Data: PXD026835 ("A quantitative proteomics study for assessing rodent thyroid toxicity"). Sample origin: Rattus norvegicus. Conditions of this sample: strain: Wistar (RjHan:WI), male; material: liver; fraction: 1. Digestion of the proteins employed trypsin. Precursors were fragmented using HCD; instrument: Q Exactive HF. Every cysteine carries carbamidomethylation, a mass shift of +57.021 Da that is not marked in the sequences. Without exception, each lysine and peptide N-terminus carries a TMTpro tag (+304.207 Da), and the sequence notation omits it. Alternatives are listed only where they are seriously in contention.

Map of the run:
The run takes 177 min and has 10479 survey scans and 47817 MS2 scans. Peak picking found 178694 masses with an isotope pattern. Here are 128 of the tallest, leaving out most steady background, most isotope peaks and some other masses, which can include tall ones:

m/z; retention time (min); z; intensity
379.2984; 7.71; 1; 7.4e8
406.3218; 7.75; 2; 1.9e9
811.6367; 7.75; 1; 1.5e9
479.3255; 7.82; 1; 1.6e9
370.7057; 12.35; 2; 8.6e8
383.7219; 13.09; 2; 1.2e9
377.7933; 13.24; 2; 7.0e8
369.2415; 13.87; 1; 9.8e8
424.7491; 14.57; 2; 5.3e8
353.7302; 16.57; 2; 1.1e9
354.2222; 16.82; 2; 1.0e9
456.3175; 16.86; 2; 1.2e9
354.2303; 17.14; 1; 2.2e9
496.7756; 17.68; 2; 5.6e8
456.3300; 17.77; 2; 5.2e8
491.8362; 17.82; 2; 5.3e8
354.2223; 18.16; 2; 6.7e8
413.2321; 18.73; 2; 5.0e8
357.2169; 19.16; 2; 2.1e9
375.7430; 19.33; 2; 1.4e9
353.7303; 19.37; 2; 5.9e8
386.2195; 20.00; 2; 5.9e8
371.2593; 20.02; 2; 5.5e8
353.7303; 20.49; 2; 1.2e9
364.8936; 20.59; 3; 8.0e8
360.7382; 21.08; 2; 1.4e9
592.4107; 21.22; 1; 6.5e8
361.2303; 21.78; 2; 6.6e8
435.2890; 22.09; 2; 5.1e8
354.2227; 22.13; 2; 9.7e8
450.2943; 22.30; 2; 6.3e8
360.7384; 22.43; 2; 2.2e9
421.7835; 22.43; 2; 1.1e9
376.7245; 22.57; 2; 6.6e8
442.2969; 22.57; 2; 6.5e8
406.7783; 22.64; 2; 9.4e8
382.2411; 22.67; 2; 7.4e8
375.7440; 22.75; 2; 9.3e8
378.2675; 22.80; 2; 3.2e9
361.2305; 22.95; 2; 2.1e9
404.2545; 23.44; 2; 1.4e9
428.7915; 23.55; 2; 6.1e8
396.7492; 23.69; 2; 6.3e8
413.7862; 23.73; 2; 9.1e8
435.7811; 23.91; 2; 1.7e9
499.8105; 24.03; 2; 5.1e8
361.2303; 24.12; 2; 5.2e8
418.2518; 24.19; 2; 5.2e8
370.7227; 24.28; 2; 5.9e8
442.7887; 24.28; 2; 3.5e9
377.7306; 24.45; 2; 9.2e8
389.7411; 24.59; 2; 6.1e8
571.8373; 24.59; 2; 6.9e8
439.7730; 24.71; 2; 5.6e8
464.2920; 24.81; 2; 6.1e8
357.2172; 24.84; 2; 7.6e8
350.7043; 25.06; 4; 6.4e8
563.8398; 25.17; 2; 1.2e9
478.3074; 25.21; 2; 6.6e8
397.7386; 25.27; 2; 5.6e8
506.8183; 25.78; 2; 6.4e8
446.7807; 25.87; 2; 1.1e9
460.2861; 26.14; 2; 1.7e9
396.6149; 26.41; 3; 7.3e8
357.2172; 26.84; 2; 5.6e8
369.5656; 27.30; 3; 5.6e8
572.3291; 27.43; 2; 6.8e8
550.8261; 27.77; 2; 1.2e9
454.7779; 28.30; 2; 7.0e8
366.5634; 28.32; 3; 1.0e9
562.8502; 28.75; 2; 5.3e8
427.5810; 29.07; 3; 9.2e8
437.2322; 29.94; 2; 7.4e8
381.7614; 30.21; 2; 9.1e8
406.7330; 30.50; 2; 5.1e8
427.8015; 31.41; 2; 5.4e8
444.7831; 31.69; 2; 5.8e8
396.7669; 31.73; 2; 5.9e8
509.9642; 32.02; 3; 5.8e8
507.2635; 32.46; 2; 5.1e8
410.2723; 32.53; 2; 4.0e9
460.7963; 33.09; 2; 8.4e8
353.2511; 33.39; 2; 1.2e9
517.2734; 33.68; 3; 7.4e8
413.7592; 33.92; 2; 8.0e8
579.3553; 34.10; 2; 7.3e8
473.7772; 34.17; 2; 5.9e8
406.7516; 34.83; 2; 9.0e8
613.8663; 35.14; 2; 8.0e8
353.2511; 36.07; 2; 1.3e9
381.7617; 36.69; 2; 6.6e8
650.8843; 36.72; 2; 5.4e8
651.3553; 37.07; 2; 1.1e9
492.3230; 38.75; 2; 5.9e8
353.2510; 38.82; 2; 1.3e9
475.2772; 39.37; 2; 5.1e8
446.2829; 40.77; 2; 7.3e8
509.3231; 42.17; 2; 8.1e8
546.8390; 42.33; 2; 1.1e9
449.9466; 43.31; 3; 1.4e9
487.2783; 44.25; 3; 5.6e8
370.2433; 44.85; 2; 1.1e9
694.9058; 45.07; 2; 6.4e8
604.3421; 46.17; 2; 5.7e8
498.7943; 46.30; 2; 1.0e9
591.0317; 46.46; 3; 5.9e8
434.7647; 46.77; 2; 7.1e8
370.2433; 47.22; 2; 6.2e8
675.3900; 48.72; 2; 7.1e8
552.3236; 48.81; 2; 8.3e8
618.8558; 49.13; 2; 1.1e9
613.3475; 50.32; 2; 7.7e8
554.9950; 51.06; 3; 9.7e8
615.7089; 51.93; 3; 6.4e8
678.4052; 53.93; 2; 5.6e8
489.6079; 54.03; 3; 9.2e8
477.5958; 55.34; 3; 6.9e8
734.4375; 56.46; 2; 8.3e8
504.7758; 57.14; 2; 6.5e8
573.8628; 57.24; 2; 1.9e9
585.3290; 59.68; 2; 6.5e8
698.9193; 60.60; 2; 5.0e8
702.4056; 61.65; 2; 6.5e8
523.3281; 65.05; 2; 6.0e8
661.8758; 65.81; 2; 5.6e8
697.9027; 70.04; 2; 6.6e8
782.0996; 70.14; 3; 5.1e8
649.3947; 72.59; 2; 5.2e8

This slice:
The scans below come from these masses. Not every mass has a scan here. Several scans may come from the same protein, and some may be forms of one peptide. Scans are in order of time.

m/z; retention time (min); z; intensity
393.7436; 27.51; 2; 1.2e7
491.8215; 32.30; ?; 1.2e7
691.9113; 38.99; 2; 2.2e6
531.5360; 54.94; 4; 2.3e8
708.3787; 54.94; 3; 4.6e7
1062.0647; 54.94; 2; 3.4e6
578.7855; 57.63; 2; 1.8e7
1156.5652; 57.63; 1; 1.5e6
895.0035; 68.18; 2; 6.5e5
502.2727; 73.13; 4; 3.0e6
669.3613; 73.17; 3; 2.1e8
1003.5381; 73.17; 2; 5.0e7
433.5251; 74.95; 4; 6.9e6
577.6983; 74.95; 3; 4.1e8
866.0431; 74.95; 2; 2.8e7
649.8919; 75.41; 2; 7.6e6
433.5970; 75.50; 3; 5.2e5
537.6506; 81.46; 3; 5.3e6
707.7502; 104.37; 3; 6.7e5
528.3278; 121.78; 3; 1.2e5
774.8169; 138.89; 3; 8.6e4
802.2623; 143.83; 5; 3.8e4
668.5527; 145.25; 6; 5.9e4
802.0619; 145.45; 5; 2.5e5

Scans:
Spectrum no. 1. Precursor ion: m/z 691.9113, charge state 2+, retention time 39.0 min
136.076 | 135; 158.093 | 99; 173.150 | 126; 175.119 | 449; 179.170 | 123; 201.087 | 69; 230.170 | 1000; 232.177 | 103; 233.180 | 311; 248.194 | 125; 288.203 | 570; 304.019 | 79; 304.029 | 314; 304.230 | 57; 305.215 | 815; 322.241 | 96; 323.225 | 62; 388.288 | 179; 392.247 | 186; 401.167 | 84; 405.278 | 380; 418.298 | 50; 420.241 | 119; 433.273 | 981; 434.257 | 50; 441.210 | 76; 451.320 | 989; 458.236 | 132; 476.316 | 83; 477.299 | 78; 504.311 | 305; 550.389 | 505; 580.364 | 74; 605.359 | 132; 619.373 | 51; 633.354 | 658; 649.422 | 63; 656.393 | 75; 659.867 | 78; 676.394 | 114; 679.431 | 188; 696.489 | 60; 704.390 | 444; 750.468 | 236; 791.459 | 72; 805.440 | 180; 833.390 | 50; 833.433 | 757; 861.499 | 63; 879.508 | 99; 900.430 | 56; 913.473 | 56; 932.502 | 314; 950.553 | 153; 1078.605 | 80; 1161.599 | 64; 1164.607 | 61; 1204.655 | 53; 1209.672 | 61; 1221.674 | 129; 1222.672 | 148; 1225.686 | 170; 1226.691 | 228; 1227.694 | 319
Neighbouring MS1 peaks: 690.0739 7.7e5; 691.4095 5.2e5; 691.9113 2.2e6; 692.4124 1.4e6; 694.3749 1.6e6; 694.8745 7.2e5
Top candidate: QAEAEVK 99%
Fragment ions: AE internal 201.09, tag ion 305.22, AEAE internal 401.17, a1 405.28, b1 433.27, y1 451.32, a2 476.32, b2 504.31, y2 550.39, a3 605.36, b3 633.35, a4 676.39, y3 679.43, b4 704.39, y4 750.47, a5 805.44, b5 833.43, y5-H2O 861.50, y5 879.51, b6 932.50, y6 950.55

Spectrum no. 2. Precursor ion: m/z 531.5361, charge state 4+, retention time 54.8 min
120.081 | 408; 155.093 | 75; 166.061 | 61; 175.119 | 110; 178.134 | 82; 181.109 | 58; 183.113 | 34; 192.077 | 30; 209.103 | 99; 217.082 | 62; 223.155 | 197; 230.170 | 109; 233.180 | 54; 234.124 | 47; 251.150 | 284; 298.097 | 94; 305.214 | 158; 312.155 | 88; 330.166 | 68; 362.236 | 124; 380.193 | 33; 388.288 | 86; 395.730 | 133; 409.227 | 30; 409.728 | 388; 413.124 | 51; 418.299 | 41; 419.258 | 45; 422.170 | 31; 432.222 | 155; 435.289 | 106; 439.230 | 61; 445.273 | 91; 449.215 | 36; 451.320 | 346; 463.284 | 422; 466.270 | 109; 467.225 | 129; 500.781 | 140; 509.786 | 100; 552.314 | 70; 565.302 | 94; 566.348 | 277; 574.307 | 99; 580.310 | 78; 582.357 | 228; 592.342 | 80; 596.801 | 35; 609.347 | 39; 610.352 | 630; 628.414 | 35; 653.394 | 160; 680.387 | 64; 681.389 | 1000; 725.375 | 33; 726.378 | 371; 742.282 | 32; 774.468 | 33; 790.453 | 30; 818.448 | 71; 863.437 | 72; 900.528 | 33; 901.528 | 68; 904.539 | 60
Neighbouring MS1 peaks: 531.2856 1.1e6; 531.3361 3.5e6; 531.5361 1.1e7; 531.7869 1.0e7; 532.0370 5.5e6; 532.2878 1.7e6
Top candidate: GTFAHLSELHCDK 99%
Fragment ions: imm. F 120.08, AH-CO internal 181.11, AH internal 209.10, SE internal 217.08, HL-CO internal 223.16, HL internal 251.15, HC internal 298.10, tag ion 305.21, LSE-H2O internal 312.16, LSE internal 330.17, b1 362.24, ELH internal 380.19, b5 2+ 409.73, HCD internal 413.12, y4 2+ 432.22, a2 435.29, b2-H2O 445.27, y1 451.32, b2 463.28, b6 2+ 466.27, HLSE internal 467.23, b7-H2O 2+ 500.78, b7 2+ 509.79, b8-H2O 2+ 565.30, y2 566.35, b8 2+ 574.31, a3 582.36, b3-H2O 592.34, y7 2+ 596.80, b3 610.35, a4 653.39, b4 681.39, y3 726.38, a5 790.45, b5 818.45, y4 863.44

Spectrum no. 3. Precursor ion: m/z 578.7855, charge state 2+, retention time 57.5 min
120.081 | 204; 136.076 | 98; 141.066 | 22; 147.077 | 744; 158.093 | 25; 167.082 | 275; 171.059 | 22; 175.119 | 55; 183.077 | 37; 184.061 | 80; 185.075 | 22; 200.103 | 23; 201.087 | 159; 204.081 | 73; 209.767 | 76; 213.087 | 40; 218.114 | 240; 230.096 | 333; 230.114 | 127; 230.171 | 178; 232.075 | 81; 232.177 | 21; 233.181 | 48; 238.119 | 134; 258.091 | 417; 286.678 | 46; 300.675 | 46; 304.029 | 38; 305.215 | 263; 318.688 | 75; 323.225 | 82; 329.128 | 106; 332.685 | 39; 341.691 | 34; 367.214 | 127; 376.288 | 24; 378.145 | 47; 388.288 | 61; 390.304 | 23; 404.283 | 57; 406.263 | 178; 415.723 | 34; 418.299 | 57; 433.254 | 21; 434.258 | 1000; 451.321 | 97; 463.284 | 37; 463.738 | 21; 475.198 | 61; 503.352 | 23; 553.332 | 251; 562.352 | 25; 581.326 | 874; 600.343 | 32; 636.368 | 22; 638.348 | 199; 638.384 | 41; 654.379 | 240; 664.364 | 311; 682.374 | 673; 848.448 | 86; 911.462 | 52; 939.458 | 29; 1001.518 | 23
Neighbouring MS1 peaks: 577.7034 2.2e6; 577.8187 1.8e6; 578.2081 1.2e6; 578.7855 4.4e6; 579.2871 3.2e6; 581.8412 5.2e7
Top candidate: EFTPCAQ 99%
Fragment ions: imm. F 120.08, y1 147.08, y2-H2O 200.10, y2-NH3 201.09, CA-CO internal 204.08, y2 218.11, PC-CO internal 230.10, CA internal 232.08, PC internal 258.09, tag ion 305.22, PCA internal 329.13, y3 378.15, a1 406.26, b1 434.26, y4 475.20, a2 553.33, b2 581.33, a3 654.38, b3-H2O 664.36, b3 682.37, a5 911.46, b5 939.46

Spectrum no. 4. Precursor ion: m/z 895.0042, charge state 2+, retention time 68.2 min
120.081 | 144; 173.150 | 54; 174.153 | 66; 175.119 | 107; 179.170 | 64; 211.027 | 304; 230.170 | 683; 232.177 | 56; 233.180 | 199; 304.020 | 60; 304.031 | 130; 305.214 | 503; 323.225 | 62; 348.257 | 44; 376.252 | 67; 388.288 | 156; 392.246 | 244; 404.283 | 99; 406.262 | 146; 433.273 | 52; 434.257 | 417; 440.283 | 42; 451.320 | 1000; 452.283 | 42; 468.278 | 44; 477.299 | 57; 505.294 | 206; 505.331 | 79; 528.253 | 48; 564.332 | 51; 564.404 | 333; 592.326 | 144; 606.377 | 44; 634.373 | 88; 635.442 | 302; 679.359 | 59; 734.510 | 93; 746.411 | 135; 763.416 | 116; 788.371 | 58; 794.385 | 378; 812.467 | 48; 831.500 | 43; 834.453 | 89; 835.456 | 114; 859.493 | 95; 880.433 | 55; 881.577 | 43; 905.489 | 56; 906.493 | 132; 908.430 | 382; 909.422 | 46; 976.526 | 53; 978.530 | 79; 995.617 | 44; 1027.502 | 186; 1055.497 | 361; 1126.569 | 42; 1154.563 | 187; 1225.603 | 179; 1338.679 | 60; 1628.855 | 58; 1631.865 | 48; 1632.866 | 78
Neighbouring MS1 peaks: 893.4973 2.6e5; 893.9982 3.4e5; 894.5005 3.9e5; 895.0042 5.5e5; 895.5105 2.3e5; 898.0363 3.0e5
Top candidate: EASSDNFVAIK 99%
Fragment ions: imm. F 120.08, tag ion 305.21, a1 406.26, b1 434.26, y1 451.32, a2 477.30, b2 505.29, a3 564.33, y2 564.40, b3 592.33, y3 635.44, b4 679.36, y4 734.51, b5 794.39, a6 880.43, y5 881.58, b6 908.43, y6 995.62, a7 1027.50, b7 1055.50, a8 1126.57, b8 1154.56, b9 1225.60, b10 1338.68

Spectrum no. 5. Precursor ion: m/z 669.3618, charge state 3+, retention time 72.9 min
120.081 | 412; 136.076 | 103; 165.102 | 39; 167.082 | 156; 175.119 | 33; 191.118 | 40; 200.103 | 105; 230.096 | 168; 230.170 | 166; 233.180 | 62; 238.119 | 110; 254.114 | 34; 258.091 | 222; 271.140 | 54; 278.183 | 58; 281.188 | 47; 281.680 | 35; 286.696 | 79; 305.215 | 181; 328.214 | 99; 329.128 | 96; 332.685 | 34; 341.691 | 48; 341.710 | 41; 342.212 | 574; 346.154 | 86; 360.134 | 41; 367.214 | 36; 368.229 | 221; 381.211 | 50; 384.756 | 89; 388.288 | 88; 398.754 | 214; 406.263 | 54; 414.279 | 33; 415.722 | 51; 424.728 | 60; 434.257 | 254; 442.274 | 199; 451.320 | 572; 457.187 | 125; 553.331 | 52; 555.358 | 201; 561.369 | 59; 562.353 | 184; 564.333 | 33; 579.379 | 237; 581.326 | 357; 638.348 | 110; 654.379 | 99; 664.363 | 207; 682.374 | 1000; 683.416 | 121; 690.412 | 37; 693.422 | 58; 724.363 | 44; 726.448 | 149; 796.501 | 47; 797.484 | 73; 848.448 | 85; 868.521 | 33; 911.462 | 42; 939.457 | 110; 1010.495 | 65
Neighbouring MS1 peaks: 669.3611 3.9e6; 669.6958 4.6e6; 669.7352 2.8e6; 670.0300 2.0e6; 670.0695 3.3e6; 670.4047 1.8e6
Relative to scan 3, the neutral mass is about 849.51 Da heavier. The peaks in common include scan 3's b1, b2, b3 and b5.
Top candidate: EFTPCAQAAFQK 99%
Fragment ions: imm. F 120.08, AQ internal 200.10, PC-CO internal 230.10, PC internal 258.09, AQA internal 271.14, y2-NH3 2+ 281.68, tag ion 305.22, PCA internal 329.13, CAQ internal 360.13, a1 406.26, b1 434.26, y1 451.32, PCAQ internal 457.19, a2 553.33, y2-H2O 561.37, y2-NH3 562.35, y2 579.38, b2 581.33, a3 654.38, b3-H2O 664.36, b3 682.37, y3 726.45, y4 797.48, y5 868.52, a5 911.46, b5 939.46, b6 1010.50

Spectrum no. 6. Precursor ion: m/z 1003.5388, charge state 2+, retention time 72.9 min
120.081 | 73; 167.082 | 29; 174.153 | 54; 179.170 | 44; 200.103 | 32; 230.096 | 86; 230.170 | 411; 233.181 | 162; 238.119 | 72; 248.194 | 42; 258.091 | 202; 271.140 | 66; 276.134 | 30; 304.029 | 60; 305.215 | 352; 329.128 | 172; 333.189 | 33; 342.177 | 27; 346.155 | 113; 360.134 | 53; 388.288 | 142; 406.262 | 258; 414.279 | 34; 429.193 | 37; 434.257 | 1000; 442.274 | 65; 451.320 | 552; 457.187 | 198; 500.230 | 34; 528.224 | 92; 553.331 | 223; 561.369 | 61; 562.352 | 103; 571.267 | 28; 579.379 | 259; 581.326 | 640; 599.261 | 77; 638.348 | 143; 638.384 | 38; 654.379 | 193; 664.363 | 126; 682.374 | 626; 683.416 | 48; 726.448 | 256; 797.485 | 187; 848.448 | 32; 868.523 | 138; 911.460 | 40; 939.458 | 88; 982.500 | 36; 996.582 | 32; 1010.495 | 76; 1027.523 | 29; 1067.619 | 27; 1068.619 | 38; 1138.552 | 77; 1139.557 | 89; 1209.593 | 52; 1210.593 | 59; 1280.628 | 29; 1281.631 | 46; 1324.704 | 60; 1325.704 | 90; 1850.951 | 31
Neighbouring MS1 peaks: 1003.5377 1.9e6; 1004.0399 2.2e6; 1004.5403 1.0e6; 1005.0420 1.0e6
Same neutral mass as scan 5, at another charge and at about the same time. The peaks in common include scan 5's b3, b5, b6, y1, y2, y3, y4 and y5.
Top candidate: EFTPCAQAAFQK 99%
Fragment ions: imm. F 120.08, AQ internal 200.10, PC-CO internal 230.10, PC internal 258.09, AQA internal 271.14, FQ internal 276.13, tag ion 305.22, PCA internal 329.13, AQAA internal 342.18, CAQ internal 360.13, a1 406.26, b1 434.26, y1 451.32, PCAQ internal 457.19, PCAQA internal 528.22, a2 553.33, y2-H2O 561.37, y2-NH3 562.35, y2 579.38, b2 581.33, PCAQAA internal 599.26, a3 654.38, b3-H2O 664.36, b3 682.37, y3 726.45, y4 797.49, y5 868.52, a5 911.46, b5 939.46, a6 982.50, y6 996.58, b6 1010.50, y7 1067.62, b7 1138.55, b7 M+1 1139.56, b8 1209.59, b8 M+1 1210.59, b9 1280.63, y9 1324.70, y9 M+1 1325.70

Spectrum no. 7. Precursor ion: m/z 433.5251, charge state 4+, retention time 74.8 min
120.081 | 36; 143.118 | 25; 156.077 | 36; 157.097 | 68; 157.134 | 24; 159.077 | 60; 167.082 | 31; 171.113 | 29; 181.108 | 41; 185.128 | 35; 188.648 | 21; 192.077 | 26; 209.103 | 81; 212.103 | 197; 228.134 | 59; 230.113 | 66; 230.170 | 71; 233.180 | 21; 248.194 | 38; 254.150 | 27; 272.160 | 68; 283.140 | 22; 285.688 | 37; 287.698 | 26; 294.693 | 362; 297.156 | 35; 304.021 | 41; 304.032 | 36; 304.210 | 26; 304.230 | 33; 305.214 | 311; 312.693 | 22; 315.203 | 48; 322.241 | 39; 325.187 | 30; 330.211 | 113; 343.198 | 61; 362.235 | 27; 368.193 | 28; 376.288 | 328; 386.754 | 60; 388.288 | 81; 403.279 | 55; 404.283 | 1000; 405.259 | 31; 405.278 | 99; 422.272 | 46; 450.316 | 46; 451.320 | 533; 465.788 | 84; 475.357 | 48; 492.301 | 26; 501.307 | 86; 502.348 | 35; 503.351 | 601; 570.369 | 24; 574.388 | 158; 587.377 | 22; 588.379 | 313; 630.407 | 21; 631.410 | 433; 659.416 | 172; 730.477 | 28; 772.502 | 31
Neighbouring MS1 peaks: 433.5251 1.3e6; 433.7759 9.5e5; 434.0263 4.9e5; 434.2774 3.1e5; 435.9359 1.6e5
Top candidate: VVAGVASALAHK 99%
Fragment ions: VA-CO internal 143.12, GV internal 157.10, AL-CO internal 157.13, AS internal 159.08, VA internal 171.11, AH-CO internal 181.11, AL internal 185.13, AH internal 209.10, ASA-H2O internal 212.10, VAG internal 228.13, ASA internal 230.11, SAL-H2O internal 254.15, SAL internal 272.16, y2 2+ 294.69, tag ion 305.21, y3 2+ 330.21, ASAL internal 343.20, a1 376.29, y4 2+ 386.75, b1 404.28, y5 2+ 422.27, y1 451.32, y6 2+ 465.79, a2 475.36, y7-H2O 2+ 492.30, y7 2+ 501.31, b2 503.35, y2-H2O 570.37, b3 574.39, y2 588.38, b4 631.41, y3 659.42, b5 730.48, y4 772.50

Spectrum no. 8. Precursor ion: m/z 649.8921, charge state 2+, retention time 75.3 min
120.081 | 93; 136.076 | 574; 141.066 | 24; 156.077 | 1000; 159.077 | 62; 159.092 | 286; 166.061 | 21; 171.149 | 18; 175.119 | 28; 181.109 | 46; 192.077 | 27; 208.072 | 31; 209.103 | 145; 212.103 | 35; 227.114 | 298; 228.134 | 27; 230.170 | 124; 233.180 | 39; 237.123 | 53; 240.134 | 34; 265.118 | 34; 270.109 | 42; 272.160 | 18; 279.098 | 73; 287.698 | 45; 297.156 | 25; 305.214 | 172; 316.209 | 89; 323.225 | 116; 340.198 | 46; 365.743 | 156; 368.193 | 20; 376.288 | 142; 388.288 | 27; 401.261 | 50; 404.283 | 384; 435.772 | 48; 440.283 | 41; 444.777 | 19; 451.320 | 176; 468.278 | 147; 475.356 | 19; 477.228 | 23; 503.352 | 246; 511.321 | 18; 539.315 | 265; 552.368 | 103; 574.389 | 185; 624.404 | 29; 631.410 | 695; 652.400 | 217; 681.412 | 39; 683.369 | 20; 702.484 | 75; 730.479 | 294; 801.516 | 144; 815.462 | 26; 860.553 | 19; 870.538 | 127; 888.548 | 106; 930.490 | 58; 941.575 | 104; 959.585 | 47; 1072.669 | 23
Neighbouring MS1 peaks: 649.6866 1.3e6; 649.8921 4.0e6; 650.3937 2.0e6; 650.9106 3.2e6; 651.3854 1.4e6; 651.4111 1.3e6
Relative to scan 7, the neutral mass is about 432.30 Da lighter. Shared peaks include that scan's b1, b2, b3, b4 and b5. Shifted by that mass: scan 7's y2 to 156.08 (y1 here), y3 to 227.11 (y2 here), y4 to 340.20 (y3 here).
Top candidate: VVAGVASALAH 99%
Fragment ions: AS-H2O internal 141.07, y1 156.08, AS internal 159.08, y2-H2O 209.10, y2 227.11, VAG internal 228.13, SAL internal 272.16, tag ion 305.21, y3 340.20, a1 376.29, b1 404.28, a2 475.36, b2 503.35, b3 574.39, b4 631.41, a5 702.48, b5 730.48, b6 801.52, a7 860.55, b7-H2O 870.54, b7 888.55, b8-H2O 941.58, b8 959.59, b9 1072.67

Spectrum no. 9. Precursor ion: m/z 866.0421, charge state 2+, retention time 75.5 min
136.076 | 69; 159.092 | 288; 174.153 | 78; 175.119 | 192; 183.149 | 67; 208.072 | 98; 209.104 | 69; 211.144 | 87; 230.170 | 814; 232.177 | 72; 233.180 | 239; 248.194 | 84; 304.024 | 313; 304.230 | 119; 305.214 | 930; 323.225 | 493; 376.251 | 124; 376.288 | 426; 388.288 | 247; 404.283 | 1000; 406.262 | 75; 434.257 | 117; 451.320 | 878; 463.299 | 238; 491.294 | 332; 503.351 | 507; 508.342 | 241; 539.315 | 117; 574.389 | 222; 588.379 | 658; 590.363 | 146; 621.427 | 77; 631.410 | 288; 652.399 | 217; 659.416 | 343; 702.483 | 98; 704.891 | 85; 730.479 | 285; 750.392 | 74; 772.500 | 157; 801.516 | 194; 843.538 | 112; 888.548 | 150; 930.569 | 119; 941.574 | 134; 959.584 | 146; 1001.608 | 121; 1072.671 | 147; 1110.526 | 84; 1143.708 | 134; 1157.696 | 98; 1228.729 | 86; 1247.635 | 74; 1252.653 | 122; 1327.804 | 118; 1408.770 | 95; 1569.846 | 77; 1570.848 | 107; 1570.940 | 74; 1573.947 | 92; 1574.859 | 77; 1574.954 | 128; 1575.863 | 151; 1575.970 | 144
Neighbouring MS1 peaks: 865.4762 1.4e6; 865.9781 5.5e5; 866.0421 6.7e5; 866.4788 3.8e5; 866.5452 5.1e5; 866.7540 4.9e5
Same neutral mass as scan 7, at another charge. Recurring here: scan 7's b2, b3, b4, b5, y1, y2, y3 and y4.
Top candidate: VVAGVASALAHK 99%
Fragment ions: AH internal 209.10, tag ion 305.21, a1 376.29, b1 404.28, y1 451.32, b2 503.35, b3 574.39, y2 588.38, b4 631.41, y3 659.42, a5 702.48, b5 730.48, y4 772.50, b6 801.52, y5 843.54, b7 888.55, y6 930.57, b8-H2O 941.57, b8 959.58, y7 1001.61, b9 1072.67, b10 1143.71, y9 1157.70, y10 1228.73, y11 1327.80

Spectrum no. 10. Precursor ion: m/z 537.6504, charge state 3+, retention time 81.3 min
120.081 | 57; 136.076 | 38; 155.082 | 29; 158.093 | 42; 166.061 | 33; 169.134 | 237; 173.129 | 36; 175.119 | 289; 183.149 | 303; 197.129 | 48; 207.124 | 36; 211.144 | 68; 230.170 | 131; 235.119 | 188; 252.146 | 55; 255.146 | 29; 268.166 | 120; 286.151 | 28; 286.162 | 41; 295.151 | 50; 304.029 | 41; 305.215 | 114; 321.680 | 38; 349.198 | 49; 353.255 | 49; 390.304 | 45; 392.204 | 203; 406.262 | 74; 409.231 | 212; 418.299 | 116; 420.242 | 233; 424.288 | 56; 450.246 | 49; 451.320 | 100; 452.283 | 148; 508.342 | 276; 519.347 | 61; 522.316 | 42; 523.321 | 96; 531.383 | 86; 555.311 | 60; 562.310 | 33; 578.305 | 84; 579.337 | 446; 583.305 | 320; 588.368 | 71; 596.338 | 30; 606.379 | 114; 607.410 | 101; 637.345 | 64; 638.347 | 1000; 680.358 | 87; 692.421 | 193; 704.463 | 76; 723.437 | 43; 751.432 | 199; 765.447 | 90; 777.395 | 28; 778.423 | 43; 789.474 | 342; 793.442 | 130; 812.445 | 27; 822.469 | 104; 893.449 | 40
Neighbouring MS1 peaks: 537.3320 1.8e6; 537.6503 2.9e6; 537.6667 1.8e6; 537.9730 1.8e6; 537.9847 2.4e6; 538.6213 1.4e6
Top candidate: FADLAPIGLPHR 99%
Fragment ions: imm. F 120.08, y1-NH3 158.09, y1 175.12, PI-CO internal 183.15, PH-CO internal 207.12, PI internal 211.14, PH internal 235.12, PIG internal 268.17, y2-NH3 295.15, tag ion 305.22, y3-NH3 392.20, y3 409.23, a1 424.29, b1 452.28, y4 522.32, b2 523.32, y5-NH3 562.31, y5 579.34, b3 638.35, y6 692.42, a4 723.44, b4 751.43, y7 789.47, b5 822.47
Likely also present: DYPLIPVGK, 3+, precursor 537.33. Ions: y1 451.32, y2 508.34, b2 583.31, y3 607.41, b3 680.36, y4 704.46, b4 793.44

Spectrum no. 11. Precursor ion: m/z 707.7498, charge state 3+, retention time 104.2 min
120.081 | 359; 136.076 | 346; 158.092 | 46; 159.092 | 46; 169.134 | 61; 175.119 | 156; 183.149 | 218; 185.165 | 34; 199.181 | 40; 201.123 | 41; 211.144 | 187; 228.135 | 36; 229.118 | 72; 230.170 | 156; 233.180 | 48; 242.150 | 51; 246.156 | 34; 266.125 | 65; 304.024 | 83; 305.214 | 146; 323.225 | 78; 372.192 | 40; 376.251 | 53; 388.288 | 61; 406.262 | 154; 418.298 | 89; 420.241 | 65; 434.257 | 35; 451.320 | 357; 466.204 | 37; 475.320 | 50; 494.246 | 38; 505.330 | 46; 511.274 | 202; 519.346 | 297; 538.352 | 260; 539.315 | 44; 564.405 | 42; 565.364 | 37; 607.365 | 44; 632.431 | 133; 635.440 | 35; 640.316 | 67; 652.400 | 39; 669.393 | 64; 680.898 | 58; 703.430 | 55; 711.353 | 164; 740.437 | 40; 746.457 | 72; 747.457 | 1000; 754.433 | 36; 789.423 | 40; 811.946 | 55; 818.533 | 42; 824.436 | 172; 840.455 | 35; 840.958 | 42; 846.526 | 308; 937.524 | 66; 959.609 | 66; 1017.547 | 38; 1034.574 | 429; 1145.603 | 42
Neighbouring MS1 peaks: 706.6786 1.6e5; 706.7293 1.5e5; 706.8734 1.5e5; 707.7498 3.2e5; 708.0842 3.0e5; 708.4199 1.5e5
Top candidate: TLIDVLQPLIAEHQAR 99%
Fragment ions: y1-NH3 158.09, y1 175.12, PL-CO internal 183.15, ID-CO internal 201.12, PL internal 211.14, ID internal 229.12, LQ internal 242.15, y2 246.16, HQ internal 266.13, tag ion 305.21, b1 406.26, AEHQ internal 466.20, y4-NH3 494.25, y4 511.27, b2 519.35, b3 632.43, y5 640.32, y6 711.35, b4 747.46, a5 818.53, y7 824.44, b5 846.53, y8 937.52, b6 959.61, y9-NH3 1017.55, y9 1034.57, y10-NH3 1145.60

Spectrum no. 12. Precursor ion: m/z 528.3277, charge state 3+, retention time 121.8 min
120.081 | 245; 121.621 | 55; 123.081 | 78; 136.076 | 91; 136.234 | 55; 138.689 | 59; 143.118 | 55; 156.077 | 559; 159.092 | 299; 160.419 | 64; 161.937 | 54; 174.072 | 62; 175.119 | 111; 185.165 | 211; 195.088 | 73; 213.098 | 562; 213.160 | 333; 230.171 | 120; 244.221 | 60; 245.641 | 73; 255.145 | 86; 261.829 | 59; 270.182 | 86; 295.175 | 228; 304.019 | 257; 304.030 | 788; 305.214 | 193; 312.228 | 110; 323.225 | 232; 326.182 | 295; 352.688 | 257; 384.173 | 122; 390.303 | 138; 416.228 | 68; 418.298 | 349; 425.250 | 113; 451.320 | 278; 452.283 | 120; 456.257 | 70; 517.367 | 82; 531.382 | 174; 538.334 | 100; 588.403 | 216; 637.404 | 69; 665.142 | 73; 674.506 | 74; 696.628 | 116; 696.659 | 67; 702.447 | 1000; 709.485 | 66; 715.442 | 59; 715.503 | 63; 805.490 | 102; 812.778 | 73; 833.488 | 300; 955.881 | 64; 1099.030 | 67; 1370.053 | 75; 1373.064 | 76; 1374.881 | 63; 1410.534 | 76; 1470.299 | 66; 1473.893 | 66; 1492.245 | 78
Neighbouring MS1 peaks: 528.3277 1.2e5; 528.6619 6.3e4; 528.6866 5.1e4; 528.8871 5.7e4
Top candidate: LLGNMIVIVLGH 99%
Fragment ions: y1 156.08, y2-H2O 195.09, y2 213.10, VLG internal 270.18, tag ion 305.21, VIV internal 312.23, y3 326.18, a1 390.30, b1 418.30, y4 425.25, b2 531.38, y5 538.33, b3 588.40, y6 637.40, b4 702.45, a5 805.49, b5 833.49

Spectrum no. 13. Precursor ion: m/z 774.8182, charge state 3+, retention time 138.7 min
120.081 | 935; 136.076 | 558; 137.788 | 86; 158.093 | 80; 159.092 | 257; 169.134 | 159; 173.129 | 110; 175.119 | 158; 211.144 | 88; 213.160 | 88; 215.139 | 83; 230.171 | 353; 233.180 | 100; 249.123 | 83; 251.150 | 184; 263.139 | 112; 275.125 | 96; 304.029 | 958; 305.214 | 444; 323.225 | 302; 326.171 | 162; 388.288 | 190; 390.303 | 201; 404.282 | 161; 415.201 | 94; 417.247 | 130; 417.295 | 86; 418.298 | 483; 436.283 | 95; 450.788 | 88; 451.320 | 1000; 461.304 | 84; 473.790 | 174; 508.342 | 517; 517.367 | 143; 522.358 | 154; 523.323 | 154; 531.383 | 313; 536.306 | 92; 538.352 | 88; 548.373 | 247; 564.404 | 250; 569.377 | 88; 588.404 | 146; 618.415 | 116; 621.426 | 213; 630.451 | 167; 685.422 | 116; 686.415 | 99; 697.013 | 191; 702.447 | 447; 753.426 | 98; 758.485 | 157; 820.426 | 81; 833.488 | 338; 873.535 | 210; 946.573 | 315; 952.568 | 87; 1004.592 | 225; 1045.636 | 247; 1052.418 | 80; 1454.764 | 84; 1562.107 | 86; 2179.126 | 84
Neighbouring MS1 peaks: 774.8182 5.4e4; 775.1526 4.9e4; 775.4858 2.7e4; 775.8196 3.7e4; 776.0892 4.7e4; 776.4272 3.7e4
Against scan 12, the neutral mass is about 739.47 Da heavier. Shared peaks include that scan's b1, b2, b3, b4 and b5. Moved by the same mass: scan 12's y2 to 952.57 (y6 here).
Top candidate: LLGNMIVIVLGHHLGK 99%
Fragment ions: tag ion 305.21, a1 390.30, b1 418.30, y1 451.32, y2 508.34, b2 531.38, b3 588.40, y3 621.43, b4-NH3 685.42, b4 702.45, y4 758.49, b5 833.49, b6 946.57, y6 952.57, b7 1045.64

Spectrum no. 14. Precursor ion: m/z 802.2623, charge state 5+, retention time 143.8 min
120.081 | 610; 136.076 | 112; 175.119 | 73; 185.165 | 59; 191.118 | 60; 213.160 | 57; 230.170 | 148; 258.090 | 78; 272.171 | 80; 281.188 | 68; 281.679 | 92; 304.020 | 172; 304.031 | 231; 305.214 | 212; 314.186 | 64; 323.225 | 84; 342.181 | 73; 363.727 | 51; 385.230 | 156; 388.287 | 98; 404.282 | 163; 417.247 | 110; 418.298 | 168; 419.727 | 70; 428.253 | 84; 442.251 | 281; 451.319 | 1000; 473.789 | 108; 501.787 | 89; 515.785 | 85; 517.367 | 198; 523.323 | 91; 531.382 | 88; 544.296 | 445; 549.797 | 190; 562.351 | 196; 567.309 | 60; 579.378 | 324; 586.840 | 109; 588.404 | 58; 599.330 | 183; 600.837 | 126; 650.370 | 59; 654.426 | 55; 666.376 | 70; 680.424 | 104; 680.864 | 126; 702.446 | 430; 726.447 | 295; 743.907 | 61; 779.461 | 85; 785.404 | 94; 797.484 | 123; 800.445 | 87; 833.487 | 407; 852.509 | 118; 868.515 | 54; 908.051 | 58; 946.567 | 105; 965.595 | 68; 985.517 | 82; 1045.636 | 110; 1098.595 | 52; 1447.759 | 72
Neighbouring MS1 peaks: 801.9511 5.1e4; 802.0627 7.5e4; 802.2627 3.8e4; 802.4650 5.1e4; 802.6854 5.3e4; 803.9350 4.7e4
Top candidate: LLGNMIVIVLGHHLGKEFTPCAQAAFQK with an M+2 precursor 90%
Fragment ions: imm. F 120.08, IV-CO internal 185.17, IV internal 213.16, PC internal 258.09, y2-NH3 2+ 281.68, tag ion 305.21, y3 2+ 363.73, b1 418.30, y1 451.32, b2 531.38, y2-NH3 562.35, y2 579.38, b3 588.40, b4 702.45, y3 726.45, y4 797.48, b5 833.49, y5 868.52, b14 2+ 908.05, b6 946.57, b7 1045.64

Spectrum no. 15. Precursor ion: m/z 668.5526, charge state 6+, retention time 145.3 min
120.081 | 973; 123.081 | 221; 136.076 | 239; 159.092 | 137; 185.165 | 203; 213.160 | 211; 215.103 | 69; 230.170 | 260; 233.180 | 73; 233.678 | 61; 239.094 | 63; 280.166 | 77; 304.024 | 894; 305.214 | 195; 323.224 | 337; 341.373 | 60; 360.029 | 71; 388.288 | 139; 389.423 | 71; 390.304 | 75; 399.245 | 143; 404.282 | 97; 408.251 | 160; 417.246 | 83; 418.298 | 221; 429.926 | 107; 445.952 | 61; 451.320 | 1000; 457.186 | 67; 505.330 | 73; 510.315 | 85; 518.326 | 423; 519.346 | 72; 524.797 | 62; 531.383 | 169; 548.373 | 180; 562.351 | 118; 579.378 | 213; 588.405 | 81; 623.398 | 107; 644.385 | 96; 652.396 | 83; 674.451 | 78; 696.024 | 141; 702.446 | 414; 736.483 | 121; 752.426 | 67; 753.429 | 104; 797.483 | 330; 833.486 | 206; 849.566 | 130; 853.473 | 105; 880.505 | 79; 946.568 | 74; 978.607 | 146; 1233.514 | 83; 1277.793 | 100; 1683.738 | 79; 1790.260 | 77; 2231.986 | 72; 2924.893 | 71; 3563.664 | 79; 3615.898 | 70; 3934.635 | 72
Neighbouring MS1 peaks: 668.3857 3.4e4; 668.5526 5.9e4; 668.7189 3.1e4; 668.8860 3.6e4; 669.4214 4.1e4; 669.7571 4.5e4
Top candidate: LLGNMIVIVLGHHLGKEFTPCAQAAFQK with an M+1 precursor 90%
Fragment ions: imm. F 120.08, tag ion 305.21, a1 390.30, y4 2+ 399.25, b1 418.30, y1 451.32, PCAQ internal 457.19, b2 531.38, y2-NH3 562.35, y2 579.38, b3 588.41, a4 674.45, b4 702.45, y4 797.48, b5 833.49, b6 946.57

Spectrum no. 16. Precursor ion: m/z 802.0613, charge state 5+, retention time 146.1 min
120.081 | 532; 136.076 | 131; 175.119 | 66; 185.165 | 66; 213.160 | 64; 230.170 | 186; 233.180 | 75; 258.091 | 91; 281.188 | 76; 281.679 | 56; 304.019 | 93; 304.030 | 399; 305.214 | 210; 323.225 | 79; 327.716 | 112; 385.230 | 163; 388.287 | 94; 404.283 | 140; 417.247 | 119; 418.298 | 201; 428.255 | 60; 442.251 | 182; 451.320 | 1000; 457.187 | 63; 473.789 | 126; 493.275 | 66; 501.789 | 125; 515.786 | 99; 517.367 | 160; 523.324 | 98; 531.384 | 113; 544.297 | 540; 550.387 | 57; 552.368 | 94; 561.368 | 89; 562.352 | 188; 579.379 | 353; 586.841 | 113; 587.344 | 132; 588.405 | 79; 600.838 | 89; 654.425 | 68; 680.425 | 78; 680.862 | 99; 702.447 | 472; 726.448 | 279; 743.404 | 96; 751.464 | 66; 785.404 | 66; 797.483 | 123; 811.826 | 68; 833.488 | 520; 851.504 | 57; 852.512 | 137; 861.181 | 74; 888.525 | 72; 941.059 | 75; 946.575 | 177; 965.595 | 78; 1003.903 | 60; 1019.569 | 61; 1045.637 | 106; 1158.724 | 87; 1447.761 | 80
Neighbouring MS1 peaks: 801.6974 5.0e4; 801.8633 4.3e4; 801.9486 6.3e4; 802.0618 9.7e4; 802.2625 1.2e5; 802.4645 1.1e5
Top candidate: LLGNMIVIVLGHHLGKEFTPCAQAAFQK with an M+1 precursor 98%
Fragment ions: imm. F 120.08, IV-CO internal 185.17, IV internal 213.16, PC internal 258.09, y2-NH3 2+ 281.68, tag ion 305.21, b1 418.30, y1 451.32, PCAQ internal 457.19, b2 531.38, y2-H2O 561.37, y2-NH3 562.35, y2 579.38, b3 588.41, b4 702.45, y3 726.45, y4 797.48, b17 3+ 811.83, b5 833.49, b13 2+ 851.50, b6 946.58, b22 3+ 1003.90, b7 1045.64, b8 1158.72

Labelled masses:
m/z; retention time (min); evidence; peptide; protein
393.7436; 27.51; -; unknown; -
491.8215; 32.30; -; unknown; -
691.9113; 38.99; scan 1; QAEAEVK; Ubxn4
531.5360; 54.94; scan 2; GTFAHLSELHCDK; Hbb (or a close relative)
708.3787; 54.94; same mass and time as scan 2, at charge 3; GTFAHLSELHCDK; Hbb (or a close relative)
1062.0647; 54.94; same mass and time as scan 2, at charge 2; GTFAHLSELHCDK; Hbb (or a close relative)
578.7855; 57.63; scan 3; EFTPCAQ; Hbb (or a close relative)
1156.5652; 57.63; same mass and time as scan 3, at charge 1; EFTPCAQ; Hbb (or a close relative)
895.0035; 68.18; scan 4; EASSDNFVAIK; Ubxn4
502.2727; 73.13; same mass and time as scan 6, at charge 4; EFTPCAQAAFQK; Hbb (or a close relative)
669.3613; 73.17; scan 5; EFTPCAQAAFQK; Hbb (or a close relative)
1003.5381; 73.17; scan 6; EFTPCAQAAFQK; Hbb (or a close relative)
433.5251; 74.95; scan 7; VVAGVASALAHK; Hbb (or a close relative)
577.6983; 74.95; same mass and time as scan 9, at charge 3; VVAGVASALAHK; Hbb (or a close relative)
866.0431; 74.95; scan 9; VVAGVASALAHK; Hbb (or a close relative)
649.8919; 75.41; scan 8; VVAGVASALAH; Hbb (or a close relative)
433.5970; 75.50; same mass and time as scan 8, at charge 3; VVAGVASALAH; Hbb (or a close relative)
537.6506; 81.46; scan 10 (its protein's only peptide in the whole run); FADLAPIGLPHR; Cyp2b2 (rests on one peptide)
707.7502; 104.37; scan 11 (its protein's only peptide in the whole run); TLIDVLQPLIAEHQAR; Wars1 (rests on one peptide)
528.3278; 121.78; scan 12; LLGNMIVIVLGH; Hbb (or a close relative)
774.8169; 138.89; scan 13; LLGNMIVIVLGHHLGK; Hbb (or a close relative)
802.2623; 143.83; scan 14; LLGNMIVIVLGHHLGKEFTPCAQAAFQK with an M+2 precursor; Hbb (or a close relative)
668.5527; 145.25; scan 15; LLGNMIVIVLGHHLGKEFTPCAQAAFQK with an M+1 precursor; Hbb (or a close relative)
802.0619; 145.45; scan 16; LLGNMIVIVLGHHLGKEFTPCAQAAFQK with an M+1 precursor; Hbb (or a close relative)

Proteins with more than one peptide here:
- Scans 1 and 4: 2 peptides of UBX domain-containing protein 4 (Ubxn4, Q5HZY0). These scans cover residues 47-57 and 300-306 of its 506 residues.
- Scans 2, 3, 5, 6, 7, 8, 9, 12, 13, 14, 15 and 16: 8 peptides of Hemoglobin subunit beta-1 (Hbb, P02091). These scans cover residues 84-96 and 106-145 of its 147 residues. Each could also come from a close relative.